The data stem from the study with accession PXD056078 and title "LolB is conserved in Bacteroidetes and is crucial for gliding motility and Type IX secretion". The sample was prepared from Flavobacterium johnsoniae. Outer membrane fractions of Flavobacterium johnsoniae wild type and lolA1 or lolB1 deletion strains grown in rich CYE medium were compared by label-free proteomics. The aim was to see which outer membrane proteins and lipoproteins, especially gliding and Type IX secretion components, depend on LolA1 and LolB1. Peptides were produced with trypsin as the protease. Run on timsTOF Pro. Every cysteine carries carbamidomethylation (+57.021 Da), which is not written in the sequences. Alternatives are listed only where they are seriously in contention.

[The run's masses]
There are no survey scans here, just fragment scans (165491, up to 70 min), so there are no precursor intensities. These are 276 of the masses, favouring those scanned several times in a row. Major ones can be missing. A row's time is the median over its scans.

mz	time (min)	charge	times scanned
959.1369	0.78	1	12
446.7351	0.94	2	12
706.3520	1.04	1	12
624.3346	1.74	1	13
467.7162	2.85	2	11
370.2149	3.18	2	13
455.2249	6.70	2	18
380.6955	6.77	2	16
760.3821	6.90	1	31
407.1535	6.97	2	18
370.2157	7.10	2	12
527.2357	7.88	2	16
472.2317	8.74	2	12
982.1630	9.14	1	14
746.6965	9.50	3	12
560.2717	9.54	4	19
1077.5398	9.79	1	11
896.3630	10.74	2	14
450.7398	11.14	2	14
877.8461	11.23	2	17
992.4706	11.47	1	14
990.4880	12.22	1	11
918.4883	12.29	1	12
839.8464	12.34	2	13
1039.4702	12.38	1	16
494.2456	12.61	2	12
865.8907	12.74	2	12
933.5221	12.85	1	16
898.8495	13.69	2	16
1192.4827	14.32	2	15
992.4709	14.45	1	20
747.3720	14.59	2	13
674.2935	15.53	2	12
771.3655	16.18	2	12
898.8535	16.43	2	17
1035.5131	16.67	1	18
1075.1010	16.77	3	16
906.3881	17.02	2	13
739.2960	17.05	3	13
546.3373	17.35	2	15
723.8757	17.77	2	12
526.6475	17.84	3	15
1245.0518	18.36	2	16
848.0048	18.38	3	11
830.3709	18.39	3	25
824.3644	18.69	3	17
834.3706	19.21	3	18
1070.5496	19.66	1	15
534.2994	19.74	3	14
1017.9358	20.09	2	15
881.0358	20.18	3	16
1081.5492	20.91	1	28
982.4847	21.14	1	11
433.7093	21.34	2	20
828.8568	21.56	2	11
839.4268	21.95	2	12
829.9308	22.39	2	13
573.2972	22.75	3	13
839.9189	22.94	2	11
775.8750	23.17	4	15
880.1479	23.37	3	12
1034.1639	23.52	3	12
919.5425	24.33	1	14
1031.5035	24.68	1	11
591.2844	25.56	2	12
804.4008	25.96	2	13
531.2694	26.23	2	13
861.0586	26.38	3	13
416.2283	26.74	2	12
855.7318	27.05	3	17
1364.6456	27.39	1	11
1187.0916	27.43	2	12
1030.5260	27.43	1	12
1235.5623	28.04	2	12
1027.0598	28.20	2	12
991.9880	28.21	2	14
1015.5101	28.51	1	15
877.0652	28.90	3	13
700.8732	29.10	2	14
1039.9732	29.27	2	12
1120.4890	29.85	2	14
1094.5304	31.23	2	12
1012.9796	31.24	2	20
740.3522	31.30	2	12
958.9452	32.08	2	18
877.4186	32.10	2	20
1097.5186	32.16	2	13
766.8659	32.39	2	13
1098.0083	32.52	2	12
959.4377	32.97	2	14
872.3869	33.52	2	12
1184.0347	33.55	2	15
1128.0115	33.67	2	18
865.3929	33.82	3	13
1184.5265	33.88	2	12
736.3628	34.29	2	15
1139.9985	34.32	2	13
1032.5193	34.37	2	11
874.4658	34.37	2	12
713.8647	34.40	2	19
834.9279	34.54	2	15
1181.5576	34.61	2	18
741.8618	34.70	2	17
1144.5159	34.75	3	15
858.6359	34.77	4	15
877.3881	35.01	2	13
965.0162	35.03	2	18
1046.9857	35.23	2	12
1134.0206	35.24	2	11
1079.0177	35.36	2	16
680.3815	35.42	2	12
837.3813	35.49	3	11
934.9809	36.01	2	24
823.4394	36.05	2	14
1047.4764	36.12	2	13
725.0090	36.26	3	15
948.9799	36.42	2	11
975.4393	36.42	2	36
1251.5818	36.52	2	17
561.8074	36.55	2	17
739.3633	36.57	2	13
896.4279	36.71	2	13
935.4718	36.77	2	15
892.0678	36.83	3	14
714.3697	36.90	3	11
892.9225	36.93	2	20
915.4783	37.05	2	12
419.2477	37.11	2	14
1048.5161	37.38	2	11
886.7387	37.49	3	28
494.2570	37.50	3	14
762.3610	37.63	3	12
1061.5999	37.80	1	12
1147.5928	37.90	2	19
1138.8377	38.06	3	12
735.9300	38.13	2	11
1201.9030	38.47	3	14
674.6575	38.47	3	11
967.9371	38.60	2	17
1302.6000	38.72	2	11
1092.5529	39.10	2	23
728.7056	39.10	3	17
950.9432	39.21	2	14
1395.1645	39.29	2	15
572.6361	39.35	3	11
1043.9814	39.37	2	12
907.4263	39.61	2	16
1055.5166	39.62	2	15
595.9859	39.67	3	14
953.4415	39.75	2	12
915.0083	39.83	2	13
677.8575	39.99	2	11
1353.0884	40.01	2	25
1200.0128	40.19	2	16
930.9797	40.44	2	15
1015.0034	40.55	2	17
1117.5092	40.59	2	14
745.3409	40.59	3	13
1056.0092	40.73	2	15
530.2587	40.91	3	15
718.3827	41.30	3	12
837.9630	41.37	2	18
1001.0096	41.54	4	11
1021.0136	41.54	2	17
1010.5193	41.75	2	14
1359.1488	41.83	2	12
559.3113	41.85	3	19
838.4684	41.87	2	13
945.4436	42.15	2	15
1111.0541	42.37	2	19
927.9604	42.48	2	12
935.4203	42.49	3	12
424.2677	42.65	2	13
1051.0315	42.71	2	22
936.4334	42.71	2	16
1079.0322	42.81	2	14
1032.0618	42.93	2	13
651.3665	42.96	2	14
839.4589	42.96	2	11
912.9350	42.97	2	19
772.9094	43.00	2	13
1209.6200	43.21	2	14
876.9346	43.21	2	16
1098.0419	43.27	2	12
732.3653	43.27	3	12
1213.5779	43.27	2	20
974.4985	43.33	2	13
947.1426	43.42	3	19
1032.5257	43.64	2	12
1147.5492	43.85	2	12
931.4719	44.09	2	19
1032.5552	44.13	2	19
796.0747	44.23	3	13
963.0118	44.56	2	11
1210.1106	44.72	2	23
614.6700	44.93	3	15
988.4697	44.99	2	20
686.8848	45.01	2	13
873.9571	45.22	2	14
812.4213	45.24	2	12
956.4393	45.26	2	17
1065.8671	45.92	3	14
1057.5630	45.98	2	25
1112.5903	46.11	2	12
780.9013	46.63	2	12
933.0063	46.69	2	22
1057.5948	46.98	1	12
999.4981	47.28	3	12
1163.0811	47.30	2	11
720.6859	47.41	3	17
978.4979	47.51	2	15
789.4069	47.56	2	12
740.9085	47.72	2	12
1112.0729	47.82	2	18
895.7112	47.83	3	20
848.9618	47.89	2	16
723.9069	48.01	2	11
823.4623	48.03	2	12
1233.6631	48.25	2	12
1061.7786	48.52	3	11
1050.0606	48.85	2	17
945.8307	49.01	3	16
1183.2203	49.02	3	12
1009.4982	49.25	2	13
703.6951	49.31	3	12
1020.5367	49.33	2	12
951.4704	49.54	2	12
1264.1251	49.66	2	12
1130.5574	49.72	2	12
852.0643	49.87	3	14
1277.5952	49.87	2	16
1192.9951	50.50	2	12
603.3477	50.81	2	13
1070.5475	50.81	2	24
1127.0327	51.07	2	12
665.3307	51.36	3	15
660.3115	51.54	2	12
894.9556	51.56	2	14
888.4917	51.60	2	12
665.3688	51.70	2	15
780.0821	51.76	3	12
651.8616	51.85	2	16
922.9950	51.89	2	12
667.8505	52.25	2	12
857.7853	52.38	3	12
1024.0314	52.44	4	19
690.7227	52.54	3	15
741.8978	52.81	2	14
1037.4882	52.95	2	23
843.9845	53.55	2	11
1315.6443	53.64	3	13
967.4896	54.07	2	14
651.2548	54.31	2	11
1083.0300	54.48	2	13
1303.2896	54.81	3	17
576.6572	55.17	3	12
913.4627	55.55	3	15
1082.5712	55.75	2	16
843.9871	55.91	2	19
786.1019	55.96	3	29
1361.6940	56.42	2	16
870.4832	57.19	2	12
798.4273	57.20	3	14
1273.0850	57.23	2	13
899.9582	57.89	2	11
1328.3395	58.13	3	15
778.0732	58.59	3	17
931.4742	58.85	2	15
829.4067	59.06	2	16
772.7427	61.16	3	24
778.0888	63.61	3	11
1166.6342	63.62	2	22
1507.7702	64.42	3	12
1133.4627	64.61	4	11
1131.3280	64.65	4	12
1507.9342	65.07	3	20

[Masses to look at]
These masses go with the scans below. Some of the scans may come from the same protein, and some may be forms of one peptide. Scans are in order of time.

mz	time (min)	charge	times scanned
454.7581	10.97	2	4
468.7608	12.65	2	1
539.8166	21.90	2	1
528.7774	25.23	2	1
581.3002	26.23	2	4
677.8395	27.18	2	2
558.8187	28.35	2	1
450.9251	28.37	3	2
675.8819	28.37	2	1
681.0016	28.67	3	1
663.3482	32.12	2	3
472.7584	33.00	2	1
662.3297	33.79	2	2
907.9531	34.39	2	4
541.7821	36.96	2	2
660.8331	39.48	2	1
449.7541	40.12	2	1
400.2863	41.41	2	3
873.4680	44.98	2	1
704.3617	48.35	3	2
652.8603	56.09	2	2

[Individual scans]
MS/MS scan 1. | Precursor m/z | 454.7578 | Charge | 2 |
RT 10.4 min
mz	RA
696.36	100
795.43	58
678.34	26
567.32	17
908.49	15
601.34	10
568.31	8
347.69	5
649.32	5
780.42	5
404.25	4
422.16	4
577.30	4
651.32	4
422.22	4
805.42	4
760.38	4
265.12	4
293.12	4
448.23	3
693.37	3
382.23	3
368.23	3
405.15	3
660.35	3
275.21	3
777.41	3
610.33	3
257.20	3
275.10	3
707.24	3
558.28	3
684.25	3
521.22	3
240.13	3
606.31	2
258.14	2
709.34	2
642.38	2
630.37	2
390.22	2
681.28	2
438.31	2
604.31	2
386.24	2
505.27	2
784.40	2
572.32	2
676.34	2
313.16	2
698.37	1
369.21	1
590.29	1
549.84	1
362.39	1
Shortlist:
  LVEYEKK (firm, 99%)
Source protein: Alpha-glycosyltransferase-like protein Glycosyltransferase family 4 (Fjoh_0338, A5FN53)
Assigned peaks:
y5: 696.36
y6: 795.43
y5-H2O: 678.34
y4: 567.32
y3: 404.25
int. EYE: 422.16
int. EY-CO: 265.12
int. EY: 293.12
y2: 275.21
y6-H2O: 777.41
y2-H2O: 257.20
int. EY-H2O: 275.10
int. VEYE: 521.22
int. EK-H2O: 240.13
int. EK: 258.14
y3-H2O: 386.24
b4: 505.27

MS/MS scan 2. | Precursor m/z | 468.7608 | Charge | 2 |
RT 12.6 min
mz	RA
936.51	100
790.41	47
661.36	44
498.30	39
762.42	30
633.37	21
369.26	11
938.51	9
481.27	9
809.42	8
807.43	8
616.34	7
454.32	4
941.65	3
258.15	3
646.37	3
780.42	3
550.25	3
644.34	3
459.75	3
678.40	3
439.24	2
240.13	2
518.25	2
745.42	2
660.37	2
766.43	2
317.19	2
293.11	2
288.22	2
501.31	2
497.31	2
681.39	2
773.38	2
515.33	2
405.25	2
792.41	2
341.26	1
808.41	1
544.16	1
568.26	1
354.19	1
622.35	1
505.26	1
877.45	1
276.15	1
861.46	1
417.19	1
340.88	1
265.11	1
Shortlist:
  RLVEYEK (good, 90%)
Source protein: Alpha-glycosyltransferase-like protein Glycosyltransferase family 4 (Fjoh_0338, A5FN53)
Assigned peaks:
prec: 936.51
b6: 790.41
b5: 661.36
b4: 498.30
a6: 762.42
a5: 633.37
b3: 369.26
b4-NH3: 481.27
y6: 780.42
y4-H2O: 550.25
b5-NH3: 644.34
prec-H2O^2+: 459.75
int. EY: 293.11
b6-NH3: 773.38
y4: 568.26
int. LVEY: 505.26
y2: 276.15

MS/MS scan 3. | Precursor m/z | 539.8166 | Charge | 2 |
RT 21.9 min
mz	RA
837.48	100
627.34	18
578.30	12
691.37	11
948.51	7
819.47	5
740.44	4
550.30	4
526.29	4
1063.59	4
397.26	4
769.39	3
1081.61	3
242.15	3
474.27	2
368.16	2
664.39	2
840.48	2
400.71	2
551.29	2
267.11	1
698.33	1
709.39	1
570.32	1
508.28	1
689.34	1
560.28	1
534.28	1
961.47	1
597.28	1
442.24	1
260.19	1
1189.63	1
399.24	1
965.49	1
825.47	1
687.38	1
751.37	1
Shortlist:
  LQPITEHLK (firm, 99%)
Source protein: Major facilitator superfamily MFS_1 (Fjoh_3965, A5FCT7)
Assigned peaks:
y7: 837.48
y5: 627.34
int. PITEH: 578.30
int. PITEHL: 691.37
y8-NH3: 948.51
y7-H2O: 819.47
y6: 740.44
y4: 526.29
y3: 397.26
b2: 242.15
y8-H2O^2+: 474.27
int. TEH: 368.16
y4-H2O: 508.28

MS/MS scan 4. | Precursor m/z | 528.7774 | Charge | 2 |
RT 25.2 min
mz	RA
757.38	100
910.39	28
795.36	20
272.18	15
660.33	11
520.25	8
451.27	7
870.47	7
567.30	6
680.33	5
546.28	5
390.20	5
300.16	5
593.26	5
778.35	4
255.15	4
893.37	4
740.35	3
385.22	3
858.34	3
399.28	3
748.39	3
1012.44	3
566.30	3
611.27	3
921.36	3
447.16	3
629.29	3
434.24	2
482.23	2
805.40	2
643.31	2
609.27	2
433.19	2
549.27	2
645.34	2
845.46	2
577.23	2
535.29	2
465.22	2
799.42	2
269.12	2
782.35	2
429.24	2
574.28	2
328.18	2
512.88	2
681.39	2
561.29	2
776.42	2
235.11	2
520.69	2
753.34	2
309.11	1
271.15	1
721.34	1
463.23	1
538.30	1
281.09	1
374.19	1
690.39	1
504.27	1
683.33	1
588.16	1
Shortlist:
  WLPNGVNEK (firm, 99%)
Source protein: Alpha-glycosyltransferase-like protein Glycosyltransferase family 4 (Fjoh_0338, A5FN53)
Assigned peaks:
y7: 757.38
a2: 272.18
y6: 660.33
y8: 870.47
y5: 546.28
y3: 390.20
y7-NH3: 740.35
int. PNGVN: 482.23
y6-NH3: 643.31
int. PNG: 269.12

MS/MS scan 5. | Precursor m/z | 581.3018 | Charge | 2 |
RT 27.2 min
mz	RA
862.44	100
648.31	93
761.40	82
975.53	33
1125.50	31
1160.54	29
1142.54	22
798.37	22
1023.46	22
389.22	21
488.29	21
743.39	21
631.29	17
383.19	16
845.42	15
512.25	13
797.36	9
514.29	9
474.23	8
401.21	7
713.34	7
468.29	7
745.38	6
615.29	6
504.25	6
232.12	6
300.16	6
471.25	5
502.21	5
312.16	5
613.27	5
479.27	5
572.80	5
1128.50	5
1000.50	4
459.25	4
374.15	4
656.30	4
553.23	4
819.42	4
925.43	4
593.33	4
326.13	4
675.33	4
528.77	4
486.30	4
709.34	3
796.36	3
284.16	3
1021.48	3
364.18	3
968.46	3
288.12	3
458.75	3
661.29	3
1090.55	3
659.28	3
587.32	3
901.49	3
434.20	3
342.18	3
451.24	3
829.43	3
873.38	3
Shortlist:
  ADLTLCVNQK (firm, 99%)
Source protein: Alpha-glycosyltransferase-like protein Glycosyltransferase family 4 (Fjoh_0338, A5FN53)
Assigned peaks:
y7: 862.44
y5: 648.31
y6: 761.40
y8: 975.53
y3: 389.22
y4: 488.29
y5-NH3: 631.29
b4-H2O: 383.19
y7-NH3: 845.42
b5: 514.29
b4: 401.21
b3: 300.16
y4-NH3: 471.25
int. CVNQ: 502.21
y8-H2O^2+: 479.27
prec-NH3^2+: 572.80
int. CVN: 374.15
b6-H2O: 656.30
y9: 1090.55
int. VNQ: 342.18

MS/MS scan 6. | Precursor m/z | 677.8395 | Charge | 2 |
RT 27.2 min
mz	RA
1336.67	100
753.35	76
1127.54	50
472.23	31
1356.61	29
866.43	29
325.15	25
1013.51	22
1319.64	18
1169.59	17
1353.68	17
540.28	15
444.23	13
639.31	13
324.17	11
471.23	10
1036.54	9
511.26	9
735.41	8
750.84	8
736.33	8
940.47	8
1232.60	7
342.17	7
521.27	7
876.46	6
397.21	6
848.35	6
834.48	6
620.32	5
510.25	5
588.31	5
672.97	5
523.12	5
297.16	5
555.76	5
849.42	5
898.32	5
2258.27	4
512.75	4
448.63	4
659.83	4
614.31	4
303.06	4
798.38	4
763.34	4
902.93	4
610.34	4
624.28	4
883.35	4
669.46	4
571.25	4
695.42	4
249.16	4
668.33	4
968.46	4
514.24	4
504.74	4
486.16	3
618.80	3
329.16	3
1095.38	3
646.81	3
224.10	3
Shortlist:
  QVNFINQNSYK (firm, 99%)
Source protein: Alpha-glycosyltransferase-like protein Glycosyltransferase family 4 (Fjoh_0338, A5FN53)
Assigned peaks:
y6: 753.35
y9: 1127.54
b4-NH3: 472.23
y7: 866.43
b3-NH3: 325.15
y8: 1013.51
y5: 639.31
b3-H2O: 324.17
b4-H2O: 471.23
y4: 511.26
y6-NH3: 736.33
b8-H2O: 940.47
b3: 342.17
y3: 397.21
y9-NH3^2+: 555.76
y7-NH3: 849.42

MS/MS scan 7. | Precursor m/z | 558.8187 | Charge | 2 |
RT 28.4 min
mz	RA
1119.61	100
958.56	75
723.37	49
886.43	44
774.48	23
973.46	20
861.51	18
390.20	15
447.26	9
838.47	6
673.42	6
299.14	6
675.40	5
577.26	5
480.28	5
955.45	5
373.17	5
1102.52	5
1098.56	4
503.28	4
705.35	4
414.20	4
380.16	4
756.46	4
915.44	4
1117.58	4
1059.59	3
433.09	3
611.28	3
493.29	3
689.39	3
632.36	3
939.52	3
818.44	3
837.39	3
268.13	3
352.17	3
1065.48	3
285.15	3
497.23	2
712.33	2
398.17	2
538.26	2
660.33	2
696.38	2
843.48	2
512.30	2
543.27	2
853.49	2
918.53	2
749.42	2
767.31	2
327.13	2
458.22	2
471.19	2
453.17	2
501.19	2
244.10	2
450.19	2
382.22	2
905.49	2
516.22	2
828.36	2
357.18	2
Shortlist:
  GTPSTLINSVK (firm, 99%)
Source protein: ABC transporter related, ATPase component (Fjoh_1096, A5FKZ0)
Assigned peaks:
y9: 958.56
y7: 774.48
y8: 861.51
y4: 447.26
y6: 673.42
y7-H2O: 756.46
y10: 1059.59
y8-H2O: 843.48

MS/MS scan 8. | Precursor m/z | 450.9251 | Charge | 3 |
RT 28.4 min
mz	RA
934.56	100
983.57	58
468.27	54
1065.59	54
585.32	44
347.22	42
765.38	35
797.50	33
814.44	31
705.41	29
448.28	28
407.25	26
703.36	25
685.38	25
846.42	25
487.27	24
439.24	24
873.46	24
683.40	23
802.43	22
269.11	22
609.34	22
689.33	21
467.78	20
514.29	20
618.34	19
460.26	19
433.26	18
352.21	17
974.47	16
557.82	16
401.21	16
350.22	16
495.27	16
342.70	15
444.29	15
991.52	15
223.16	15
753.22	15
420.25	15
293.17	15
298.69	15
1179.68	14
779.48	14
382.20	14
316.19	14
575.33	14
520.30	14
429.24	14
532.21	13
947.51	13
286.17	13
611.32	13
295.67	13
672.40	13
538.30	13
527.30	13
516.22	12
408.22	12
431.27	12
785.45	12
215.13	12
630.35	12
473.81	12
Shortlist:
  TAIMHLVHTISK (firm, 98%)
Source protein: Major facilitator superfamily MFS_1 (Fjoh_3965, A5FCT7)
Assigned peaks:
y8: 934.56
y9: 1065.59
y3: 347.22
y7: 797.50
y4: 448.28
int. HLVH: 487.27
y8^2+: 467.78
y6^2+: 342.70
y5^2+: 293.17
y7-H2O: 779.48
b3: 286.17

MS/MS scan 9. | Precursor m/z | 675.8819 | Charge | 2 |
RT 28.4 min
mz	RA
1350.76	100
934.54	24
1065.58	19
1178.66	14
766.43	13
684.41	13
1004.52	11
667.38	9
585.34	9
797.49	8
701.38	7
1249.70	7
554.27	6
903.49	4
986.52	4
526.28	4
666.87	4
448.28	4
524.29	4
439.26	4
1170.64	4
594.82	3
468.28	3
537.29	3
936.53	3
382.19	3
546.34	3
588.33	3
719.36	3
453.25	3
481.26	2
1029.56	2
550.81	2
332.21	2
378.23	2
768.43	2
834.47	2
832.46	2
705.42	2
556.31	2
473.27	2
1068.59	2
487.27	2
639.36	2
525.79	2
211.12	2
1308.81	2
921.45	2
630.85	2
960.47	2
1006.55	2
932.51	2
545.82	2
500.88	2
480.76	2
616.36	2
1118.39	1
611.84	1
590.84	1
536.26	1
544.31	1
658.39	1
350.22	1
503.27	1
Same neutral mass as scan 8, at another charge and at about the same time. Recurring here: that scan's y4, y7 and y9.
Shortlist:
  TAIMHLVHTISK (firm, 99%)
Source protein: Major facilitator superfamily MFS_1 (Fjoh_3965, A5FCT7)
Assigned peaks:
prec: 1350.76
y8: 934.54
y9: 1065.58
y10: 1178.66
b7: 766.43
y6: 684.41
b9: 1004.52
prec-NH3^2+: 667.38
y5: 585.34
y7: 797.49
y11: 1249.70
b5: 554.27
b8: 903.49
b9-H2O: 986.52
prec-H2O^2+: 666.87
y4: 448.28
y9-H2O^2+: 524.29
int. IMH: 382.19
int. MHLV: 481.26
int. HLVH: 487.27
y11-H2O^2+: 616.36
b5-H2O: 536.26
int. HLV: 350.22

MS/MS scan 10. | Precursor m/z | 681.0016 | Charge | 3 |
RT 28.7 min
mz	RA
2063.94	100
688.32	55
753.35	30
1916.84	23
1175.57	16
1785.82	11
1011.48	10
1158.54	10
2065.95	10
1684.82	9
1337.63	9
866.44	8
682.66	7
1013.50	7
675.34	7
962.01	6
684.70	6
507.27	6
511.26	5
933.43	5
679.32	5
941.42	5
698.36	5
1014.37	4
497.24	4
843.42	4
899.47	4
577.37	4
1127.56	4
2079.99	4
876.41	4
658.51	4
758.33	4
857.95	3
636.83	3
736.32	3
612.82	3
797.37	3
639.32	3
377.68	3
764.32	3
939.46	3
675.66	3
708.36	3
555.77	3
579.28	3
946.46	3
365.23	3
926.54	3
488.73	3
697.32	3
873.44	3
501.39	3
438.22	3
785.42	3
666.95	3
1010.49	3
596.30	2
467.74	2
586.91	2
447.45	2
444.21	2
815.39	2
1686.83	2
Relative to scan 6, the neutral mass is about 686.32 Da heavier. The peaks in common include scan 6's y4, y5, y6, y7, y8 and y9.
Shortlist:
  ENLSDKQVNFINQNSYK (firm, 99%)
Source protein: Alpha-glycosyltransferase-like protein Glycosyltransferase family 4 (Fjoh_0338, A5FN53)
Assigned peaks:
y6: 753.35
b10: 1175.57
b9-NH3: 1011.48
b10-NH3: 1158.54
y14: 1684.82
y11-NH3: 1337.63
y7: 866.44
y8: 1013.50
prec-NH3^3+: 675.34
y4: 511.26
y15^2+: 899.47
y9: 1127.56
y6-NH3: 736.32
b7-H2O: 797.37
y5: 639.32
y9-NH3^2+: 555.77
b10-H2O^2+: 579.28
b9-H2O: 1010.49
b4: 444.21
b7: 815.39

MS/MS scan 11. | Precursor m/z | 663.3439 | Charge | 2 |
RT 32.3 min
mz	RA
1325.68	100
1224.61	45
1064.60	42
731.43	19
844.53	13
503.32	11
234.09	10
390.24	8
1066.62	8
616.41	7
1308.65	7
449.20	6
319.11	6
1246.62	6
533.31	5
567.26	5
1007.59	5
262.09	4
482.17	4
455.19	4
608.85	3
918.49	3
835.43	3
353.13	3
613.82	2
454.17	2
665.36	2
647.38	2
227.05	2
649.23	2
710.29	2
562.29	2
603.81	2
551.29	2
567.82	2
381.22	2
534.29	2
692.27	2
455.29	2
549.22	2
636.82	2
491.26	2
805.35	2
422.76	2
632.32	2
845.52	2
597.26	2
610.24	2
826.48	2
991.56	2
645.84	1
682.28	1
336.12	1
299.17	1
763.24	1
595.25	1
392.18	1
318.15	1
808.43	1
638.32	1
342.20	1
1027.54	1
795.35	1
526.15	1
Shortlist:
  TCGYIDILKDK (firm, 99%)
Source protein: Alpha-glycosyltransferase-like protein Glycosyltransferase family 4 (Fjoh_0338, A5FN53)
Assigned peaks:
prec: 1325.68
y10: 1224.61
y9: 1064.60
y6: 731.43
y7: 844.53
y4: 503.32
y3: 390.24
y5: 616.41
b3: 319.11
y8: 1007.59
b2: 262.09
b4: 482.17
b6: 710.29
y10-H2O^2+: 603.81
b6-H2O: 692.27
int. IDIL: 455.29
b7-H2O: 805.35
y7^2+: 422.76
b5: 595.25
int. YID: 392.18
int. IDI: 342.20

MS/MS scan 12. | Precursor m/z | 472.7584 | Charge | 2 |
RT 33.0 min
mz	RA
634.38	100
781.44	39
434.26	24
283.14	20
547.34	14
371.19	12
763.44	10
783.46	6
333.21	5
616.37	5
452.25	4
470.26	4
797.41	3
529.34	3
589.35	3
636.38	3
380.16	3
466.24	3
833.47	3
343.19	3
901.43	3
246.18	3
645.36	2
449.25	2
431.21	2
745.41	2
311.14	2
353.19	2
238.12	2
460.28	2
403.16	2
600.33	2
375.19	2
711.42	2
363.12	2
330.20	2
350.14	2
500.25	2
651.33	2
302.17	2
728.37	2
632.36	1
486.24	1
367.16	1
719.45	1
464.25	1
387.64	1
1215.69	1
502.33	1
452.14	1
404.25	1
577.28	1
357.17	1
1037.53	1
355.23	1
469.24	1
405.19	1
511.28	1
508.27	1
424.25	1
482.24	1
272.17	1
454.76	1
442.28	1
Shortlist:
  YFSLTSVK (firm, 99%)
Source protein: Alpha-glycosyltransferase-like protein Glycosyltransferase family 4 (Fjoh_0338, A5FN53)
Assigned peaks:
y6: 634.38
y7: 781.44
y4: 434.26
a2: 283.14
y5: 547.34
y7-H2O: 763.44
y3: 333.21
y6-H2O: 616.37
y5-H2O: 529.34
b3-H2O: 380.16
b2: 311.14
int. SLT: 302.17
prec-NH3^2+: 464.25

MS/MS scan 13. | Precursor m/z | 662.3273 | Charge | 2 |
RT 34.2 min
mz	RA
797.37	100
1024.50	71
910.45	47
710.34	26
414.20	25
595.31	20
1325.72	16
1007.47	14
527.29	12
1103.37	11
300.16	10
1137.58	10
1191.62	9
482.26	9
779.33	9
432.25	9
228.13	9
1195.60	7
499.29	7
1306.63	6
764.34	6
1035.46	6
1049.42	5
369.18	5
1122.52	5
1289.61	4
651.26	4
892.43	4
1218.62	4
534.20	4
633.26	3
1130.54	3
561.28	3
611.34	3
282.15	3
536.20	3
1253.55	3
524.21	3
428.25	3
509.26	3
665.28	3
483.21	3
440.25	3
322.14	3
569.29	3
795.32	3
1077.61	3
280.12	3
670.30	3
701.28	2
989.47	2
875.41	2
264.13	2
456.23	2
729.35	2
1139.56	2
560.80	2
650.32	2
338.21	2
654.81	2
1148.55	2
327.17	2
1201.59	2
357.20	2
Shortlist:
  DALNLSDYGEVK (firm, 99%)
Source protein: Alpha-glycosyltransferase-like protein Glycosyltransferase family 4 (Fjoh_0338, A5FN53)
Assigned peaks:
y7: 797.37
y9: 1024.50
y8: 910.45
y6: 710.34
b4: 414.20
y5: 595.31
y9-NH3: 1007.47
b5: 527.29
b3: 300.16
y10: 1137.58
y4: 432.25
int. LN: 228.13
a5: 499.29
y8-H2O: 892.43
b3-H2O: 282.15
int. LNLS: 428.25
y10^2+: 569.29
b7: 729.35

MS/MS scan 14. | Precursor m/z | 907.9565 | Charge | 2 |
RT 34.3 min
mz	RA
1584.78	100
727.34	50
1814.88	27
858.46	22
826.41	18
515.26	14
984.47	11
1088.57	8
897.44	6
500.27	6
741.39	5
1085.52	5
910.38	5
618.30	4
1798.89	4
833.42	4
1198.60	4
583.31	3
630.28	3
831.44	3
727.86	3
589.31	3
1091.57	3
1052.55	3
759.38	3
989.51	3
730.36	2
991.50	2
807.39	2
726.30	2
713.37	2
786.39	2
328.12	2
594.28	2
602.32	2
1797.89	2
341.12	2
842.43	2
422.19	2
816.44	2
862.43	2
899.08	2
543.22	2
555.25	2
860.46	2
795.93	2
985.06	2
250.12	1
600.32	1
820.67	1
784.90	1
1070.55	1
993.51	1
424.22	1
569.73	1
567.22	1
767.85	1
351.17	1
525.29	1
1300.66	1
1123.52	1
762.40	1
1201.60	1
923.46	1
Shortlist:
  MVPSTTLTSAVPDPQDR (firm, 99%)
Source protein: Major facilitator superfamily MFS_1 (Fjoh_3965, A5FCT7)
Assigned peaks:
y15: 1584.78
y6: 727.34
prec: 1814.88
y7: 826.41
y4: 515.26
y9: 984.47
b11: 1088.57
y8: 897.44
int. PSTTL: 500.27
y10: 1085.52
y16-H2O^2+: 833.42
y11: 1198.60
y5: 630.28
b8: 831.44
b10: 989.51
y16^2+: 842.43
b11-H2O: 1070.55
b13: 1300.66

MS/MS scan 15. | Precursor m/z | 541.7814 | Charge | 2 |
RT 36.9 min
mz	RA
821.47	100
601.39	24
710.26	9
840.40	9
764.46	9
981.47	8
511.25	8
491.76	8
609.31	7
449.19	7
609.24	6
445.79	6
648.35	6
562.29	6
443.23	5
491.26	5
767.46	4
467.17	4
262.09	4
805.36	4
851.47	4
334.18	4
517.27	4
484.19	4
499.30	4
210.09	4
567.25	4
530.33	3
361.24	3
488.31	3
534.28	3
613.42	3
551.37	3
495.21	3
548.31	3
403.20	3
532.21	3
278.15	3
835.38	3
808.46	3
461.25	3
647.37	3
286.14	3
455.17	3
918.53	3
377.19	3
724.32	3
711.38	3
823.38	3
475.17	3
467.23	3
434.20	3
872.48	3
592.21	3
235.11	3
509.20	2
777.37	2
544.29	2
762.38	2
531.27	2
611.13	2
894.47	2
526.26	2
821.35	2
Relative to scan 11, the neutral mass is about 243.12 Da lighter. Recurring here: that scan's b2. Shifted by that mass: scan 11's y6 to 488.31 (y4 here), y7 to 601.39 (y5 here), y8 to 764.46 (y6 here), y9 to 821.47 (y7 here).
Shortlist:
  TCGYIDILK (firm, 99%)
Source protein: Alpha-glycosyltransferase-like protein Glycosyltransferase family 4 (Fjoh_0338, A5FN53)
Assigned peaks:
y7: 821.47
y5: 601.39
y6: 764.46
y8^2+: 491.26
b2: 262.09
b7-H2O: 805.36
int. GYI: 334.18
y4: 488.31

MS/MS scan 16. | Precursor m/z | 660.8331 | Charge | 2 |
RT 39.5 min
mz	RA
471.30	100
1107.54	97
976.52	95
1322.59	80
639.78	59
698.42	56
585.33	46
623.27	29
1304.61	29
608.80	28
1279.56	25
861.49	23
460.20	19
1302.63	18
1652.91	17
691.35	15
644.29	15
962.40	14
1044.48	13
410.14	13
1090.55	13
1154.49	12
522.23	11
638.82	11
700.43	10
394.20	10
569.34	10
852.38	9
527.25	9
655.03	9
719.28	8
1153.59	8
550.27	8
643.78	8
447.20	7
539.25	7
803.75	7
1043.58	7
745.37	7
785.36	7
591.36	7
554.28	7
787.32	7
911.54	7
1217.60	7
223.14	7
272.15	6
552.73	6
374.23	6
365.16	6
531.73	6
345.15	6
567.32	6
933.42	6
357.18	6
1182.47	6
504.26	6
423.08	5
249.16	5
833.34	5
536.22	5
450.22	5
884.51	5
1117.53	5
Shortlist:
  NVMDYLNPNIK (firm, 99%)
Source protein: Alpha-glycosyltransferase-like protein Glycosyltransferase family 4 (Fjoh_0338, A5FN53)
Assigned peaks:
y4: 471.30
y9: 1107.54
y8: 976.52
y6: 698.42
y5: 585.33
y7: 861.49
int. MDY: 410.14
y9^2+: 554.28
y3: 374.23
b3: 345.15
b7-NH3: 833.34

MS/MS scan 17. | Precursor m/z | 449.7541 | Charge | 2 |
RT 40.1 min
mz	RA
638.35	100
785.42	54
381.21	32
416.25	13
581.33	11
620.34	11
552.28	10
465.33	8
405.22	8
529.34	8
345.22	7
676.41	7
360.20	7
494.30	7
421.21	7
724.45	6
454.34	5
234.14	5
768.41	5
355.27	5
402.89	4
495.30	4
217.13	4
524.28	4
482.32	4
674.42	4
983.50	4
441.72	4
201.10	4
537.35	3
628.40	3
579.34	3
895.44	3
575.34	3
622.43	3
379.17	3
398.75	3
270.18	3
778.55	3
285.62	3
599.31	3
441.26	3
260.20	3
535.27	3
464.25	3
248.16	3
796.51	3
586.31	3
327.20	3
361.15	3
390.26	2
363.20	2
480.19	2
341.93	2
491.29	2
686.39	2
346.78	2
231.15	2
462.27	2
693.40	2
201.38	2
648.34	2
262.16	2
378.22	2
Shortlist:
  LFGSIFSK (firm, 99%)
Source protein: Alpha-glycosyltransferase-like protein Glycosyltransferase family 4 (Fjoh_0338, A5FN53)
Assigned peaks:
y6: 638.35
y7: 785.42
y3: 381.21
y5: 581.33
y6-H2O: 620.34
b4: 405.22
y4: 494.30
y2: 234.14
y3-H2O: 363.20

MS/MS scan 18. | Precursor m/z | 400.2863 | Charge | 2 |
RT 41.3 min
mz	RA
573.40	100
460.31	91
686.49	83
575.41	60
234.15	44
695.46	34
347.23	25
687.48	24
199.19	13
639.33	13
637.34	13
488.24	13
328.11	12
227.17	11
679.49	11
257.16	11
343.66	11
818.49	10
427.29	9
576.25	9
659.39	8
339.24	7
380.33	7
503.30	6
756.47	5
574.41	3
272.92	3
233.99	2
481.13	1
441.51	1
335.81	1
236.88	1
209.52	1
Shortlist:
  LILILSK (fair, 80%)
  LLLILSK (speculative, 15%)
The I/L forms fit the peaks equally well.
Source protein: Alpha-glycosyltransferase-like protein Glycosyltransferase family 4 (Fjoh_0338, A5FN53)
Assigned peaks under the best match:
y5: 573.40
y4: 460.31
y2: 234.15
y3: 347.23
b2: 227.17
int. LILS: 427.29

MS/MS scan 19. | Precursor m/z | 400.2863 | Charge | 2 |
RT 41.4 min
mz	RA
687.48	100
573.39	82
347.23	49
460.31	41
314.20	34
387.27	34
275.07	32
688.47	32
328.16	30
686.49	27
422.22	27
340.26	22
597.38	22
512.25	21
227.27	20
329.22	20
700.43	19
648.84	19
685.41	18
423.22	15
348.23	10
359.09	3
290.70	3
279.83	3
Shortlist:
  LILILSK (fair, 80%)
  LLLILSK (speculative, 15%)
The I/L forms fit the peaks equally well.
Source protein: Alpha-glycosyltransferase-like protein Glycosyltransferase family 4 (Fjoh_0338, A5FN53)
Assigned peaks under the best match:
y5: 573.39
y3: 347.23
y4: 460.31
y6: 686.49
b3: 340.26
y3-H2O: 329.22

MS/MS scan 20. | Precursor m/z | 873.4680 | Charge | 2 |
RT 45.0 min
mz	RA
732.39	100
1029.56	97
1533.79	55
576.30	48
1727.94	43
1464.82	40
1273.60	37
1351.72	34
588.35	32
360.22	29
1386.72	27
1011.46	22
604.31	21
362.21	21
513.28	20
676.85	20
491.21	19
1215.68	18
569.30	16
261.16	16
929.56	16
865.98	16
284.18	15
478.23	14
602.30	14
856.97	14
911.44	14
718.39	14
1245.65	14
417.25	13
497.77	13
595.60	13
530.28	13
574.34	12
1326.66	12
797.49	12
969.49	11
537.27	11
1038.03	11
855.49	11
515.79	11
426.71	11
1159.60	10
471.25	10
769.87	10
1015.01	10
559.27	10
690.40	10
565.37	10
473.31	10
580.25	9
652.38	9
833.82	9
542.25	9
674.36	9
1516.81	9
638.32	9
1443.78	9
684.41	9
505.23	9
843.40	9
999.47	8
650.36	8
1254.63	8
Shortlist:
  VLFLDEPTVGVDVQSK (firm, 99%)
Source protein: ABC transporter related, ATPase component (Fjoh_1096, A5FKZ0)
Assigned peaks:
y7: 732.39
y10: 1029.56
y14: 1533.79
y5: 576.30
b5: 588.35
b3: 360.22
y13: 1386.72
y3: 362.21
int. PTVGVD: 569.30
y5-NH3: 559.27
b4: 473.31

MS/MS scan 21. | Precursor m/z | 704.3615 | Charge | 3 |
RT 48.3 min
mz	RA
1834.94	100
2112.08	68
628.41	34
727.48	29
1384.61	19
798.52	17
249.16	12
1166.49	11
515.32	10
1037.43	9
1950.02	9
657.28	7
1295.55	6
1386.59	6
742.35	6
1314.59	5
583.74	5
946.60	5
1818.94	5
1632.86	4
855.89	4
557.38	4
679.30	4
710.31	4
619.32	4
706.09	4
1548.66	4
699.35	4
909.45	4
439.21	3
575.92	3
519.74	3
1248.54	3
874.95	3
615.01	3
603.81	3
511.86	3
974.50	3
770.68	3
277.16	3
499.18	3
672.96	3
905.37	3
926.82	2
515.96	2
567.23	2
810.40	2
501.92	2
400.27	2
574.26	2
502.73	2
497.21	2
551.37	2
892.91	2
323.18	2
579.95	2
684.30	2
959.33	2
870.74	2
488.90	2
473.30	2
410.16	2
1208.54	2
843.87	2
Shortlist:
  YISDNSKNDEFAVLNLIR (firm, 99%)
Source protein: Alpha-glycosyltransferase-like protein Glycosyltransferase family 4 (Fjoh_0338, A5FN53)
Assigned peaks:
y16: 1834.94
y5: 628.41
y6: 727.48
b12: 1384.61
y7: 798.52
a2: 249.16
b10: 1166.49
y4: 515.32
b9: 1037.43
b11^2+: 657.28
b11-H2O: 1295.55
b13^2+: 742.35
b10^2+: 583.74
y14: 1632.86
b15^2+: 855.89
y16-NH3^2+: 909.45
y17^2+: 974.50
b2: 277.16
b12-NH3^2+: 684.30
y8^2+: 473.30

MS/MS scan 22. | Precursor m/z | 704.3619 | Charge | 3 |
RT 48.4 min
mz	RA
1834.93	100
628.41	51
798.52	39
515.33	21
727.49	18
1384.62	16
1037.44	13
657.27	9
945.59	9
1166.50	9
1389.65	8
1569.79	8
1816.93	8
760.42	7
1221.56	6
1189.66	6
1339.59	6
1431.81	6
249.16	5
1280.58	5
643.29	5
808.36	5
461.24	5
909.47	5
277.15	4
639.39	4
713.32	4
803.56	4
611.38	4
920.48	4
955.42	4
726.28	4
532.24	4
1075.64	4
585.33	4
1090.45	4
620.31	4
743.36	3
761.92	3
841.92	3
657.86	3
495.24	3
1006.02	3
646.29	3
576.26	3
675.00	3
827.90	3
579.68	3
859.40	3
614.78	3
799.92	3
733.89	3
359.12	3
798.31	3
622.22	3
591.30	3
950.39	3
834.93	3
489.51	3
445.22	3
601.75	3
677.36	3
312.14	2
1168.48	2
The same precursor as scan 21 and at about the same time. Shared peaks include scan 21's b9, b10, b12, y4, y5, y6, y7 and y16.
Shortlist:
  YISDNSKNDEFAVLNLIR (firm, 99%)
Source protein: Alpha-glycosyltransferase-like protein Glycosyltransferase family 4 (Fjoh_0338, A5FN53)
Assigned peaks:
y16: 1834.93
y5: 628.41
y7: 798.52
y4: 515.33
y6: 727.49
b12: 1384.62
b9: 1037.44
y8: 945.59
b10: 1166.50
y16-H2O: 1816.93
y10: 1189.66
y12: 1431.81
a2: 249.16
y16-NH3^2+: 909.47
b2: 277.15
y5-NH3: 611.38
int. NDE: 359.12

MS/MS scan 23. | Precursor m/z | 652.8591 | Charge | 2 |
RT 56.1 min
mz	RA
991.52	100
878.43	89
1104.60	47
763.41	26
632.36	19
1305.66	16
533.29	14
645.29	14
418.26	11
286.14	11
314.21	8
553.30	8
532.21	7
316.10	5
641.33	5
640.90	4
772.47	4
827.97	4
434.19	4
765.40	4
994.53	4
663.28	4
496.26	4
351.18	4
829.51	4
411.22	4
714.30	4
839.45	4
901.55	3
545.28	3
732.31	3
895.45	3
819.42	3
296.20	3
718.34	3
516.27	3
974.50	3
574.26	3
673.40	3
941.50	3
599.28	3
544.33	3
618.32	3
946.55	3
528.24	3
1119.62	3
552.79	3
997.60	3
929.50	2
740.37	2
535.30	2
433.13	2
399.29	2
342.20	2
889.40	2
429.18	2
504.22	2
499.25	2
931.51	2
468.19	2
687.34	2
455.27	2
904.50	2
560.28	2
Shortlist:
  SIIIDMVDALSK (firm, 99%)
Source protein: Alpha-glycosyltransferase-like protein Glycosyltransferase family 4 (Fjoh_0338, A5FN53)
Assigned peaks:
y9: 991.52
y8: 878.43
y10: 1104.60
y7: 763.41
y6: 632.36
y5: 533.29
y4: 418.26
b3: 314.21
y9^2+: 496.26
b3-H2O: 296.20
y5-NH3: 516.27
y9-NH3: 974.50
int. IID: 342.20

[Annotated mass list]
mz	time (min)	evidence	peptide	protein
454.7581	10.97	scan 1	LVEYEKK	Alpha-glycosyltransferase-like protein Glycosyltransferase family 4 (A5FN53)
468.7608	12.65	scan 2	RLVEYEK	Alpha-glycosyltransferase-like protein Glycosyltransferase family 4 (A5FN53)
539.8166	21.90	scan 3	LQPITEHLK	Major facilitator superfamily MFS_1 (A5FCT7)
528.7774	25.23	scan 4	WLPNGVNEK	Alpha-glycosyltransferase-like protein Glycosyltransferase family 4 (A5FN53)
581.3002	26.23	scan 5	ADLTLCVNQK	Alpha-glycosyltransferase-like protein Glycosyltransferase family 4 (A5FN53)
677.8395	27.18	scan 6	QVNFINQNSYK	Alpha-glycosyltransferase-like protein Glycosyltransferase family 4 (A5FN53)
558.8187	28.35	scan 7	GTPSTLINSVK	ABC transporter related, ATPase component (A5FKZ0)
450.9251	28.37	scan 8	TAIMHLVHTISK	Major facilitator superfamily MFS_1 (A5FCT7)
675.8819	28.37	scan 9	TAIMHLVHTISK	Major facilitator superfamily MFS_1 (A5FCT7)
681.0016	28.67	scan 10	ENLSDKQVNFINQNSYK	Alpha-glycosyltransferase-like protein Glycosyltransferase family 4 (A5FN53)
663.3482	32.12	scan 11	TCGYIDILKDK	Alpha-glycosyltransferase-like protein Glycosyltransferase family 4 (A5FN53)
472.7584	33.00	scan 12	YFSLTSVK	Alpha-glycosyltransferase-like protein Glycosyltransferase family 4 (A5FN53)
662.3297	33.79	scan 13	DALNLSDYGEVK	Alpha-glycosyltransferase-like protein Glycosyltransferase family 4 (A5FN53)
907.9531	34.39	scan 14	MVPSTTLTSAVPDPQDR	Major facilitator superfamily MFS_1 (A5FCT7)
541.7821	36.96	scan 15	TCGYIDILK	Alpha-glycosyltransferase-like protein Glycosyltransferase family 4 (A5FN53)
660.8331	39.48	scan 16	NVMDYLNPNIK	Alpha-glycosyltransferase-like protein Glycosyltransferase family 4 (A5FN53)
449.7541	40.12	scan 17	LFGSIFSK	Alpha-glycosyltransferase-like protein Glycosyltransferase family 4 (A5FN53)
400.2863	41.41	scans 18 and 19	LILILSK (I or L uncertain)	Alpha-glycosyltransferase-like protein Glycosyltransferase family 4 (A5FN53)
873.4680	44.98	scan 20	VLFLDEPTVGVDVQSK	ABC transporter related, ATPase component (A5FKZ0)
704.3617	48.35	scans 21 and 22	YISDNSKNDEFAVLNLIR	Alpha-glycosyltransferase-like protein Glycosyltransferase family 4 (A5FN53)
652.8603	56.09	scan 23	SIIIDMVDALSK	Alpha-glycosyltransferase-like protein Glycosyltransferase family 4 (A5FN53)

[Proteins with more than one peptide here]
- Scans 1, 2, 4, 5, 6, 10, 11, 12, 13, 15, 16, 17, 18, 19, 21, 22 and 23: 15 peptides of Alpha-glycosyltransferase-like protein Glycosyltransferase family 4 (Fjoh_0338, A5FN53). These scans cover residues 27-33, 45-61, 76-83, 90-97, 99-139, 163-170, 175-205 and 241-251 of its 392 residues.
- Scans 3, 8, 9 and 14: 3 peptides of Major facilitator superfamily MFS_1 (Fjoh_3965, A5FCT7). These scans cover residues 192-200, 206-217 and 327-343 of its 413 residues.
- Scans 7 and 20: 2 peptides of ABC transporter related, ATPase component (Fjoh_1096, A5FKZ0). These scans cover residues 158-173 and 219-229 of its 250 residues.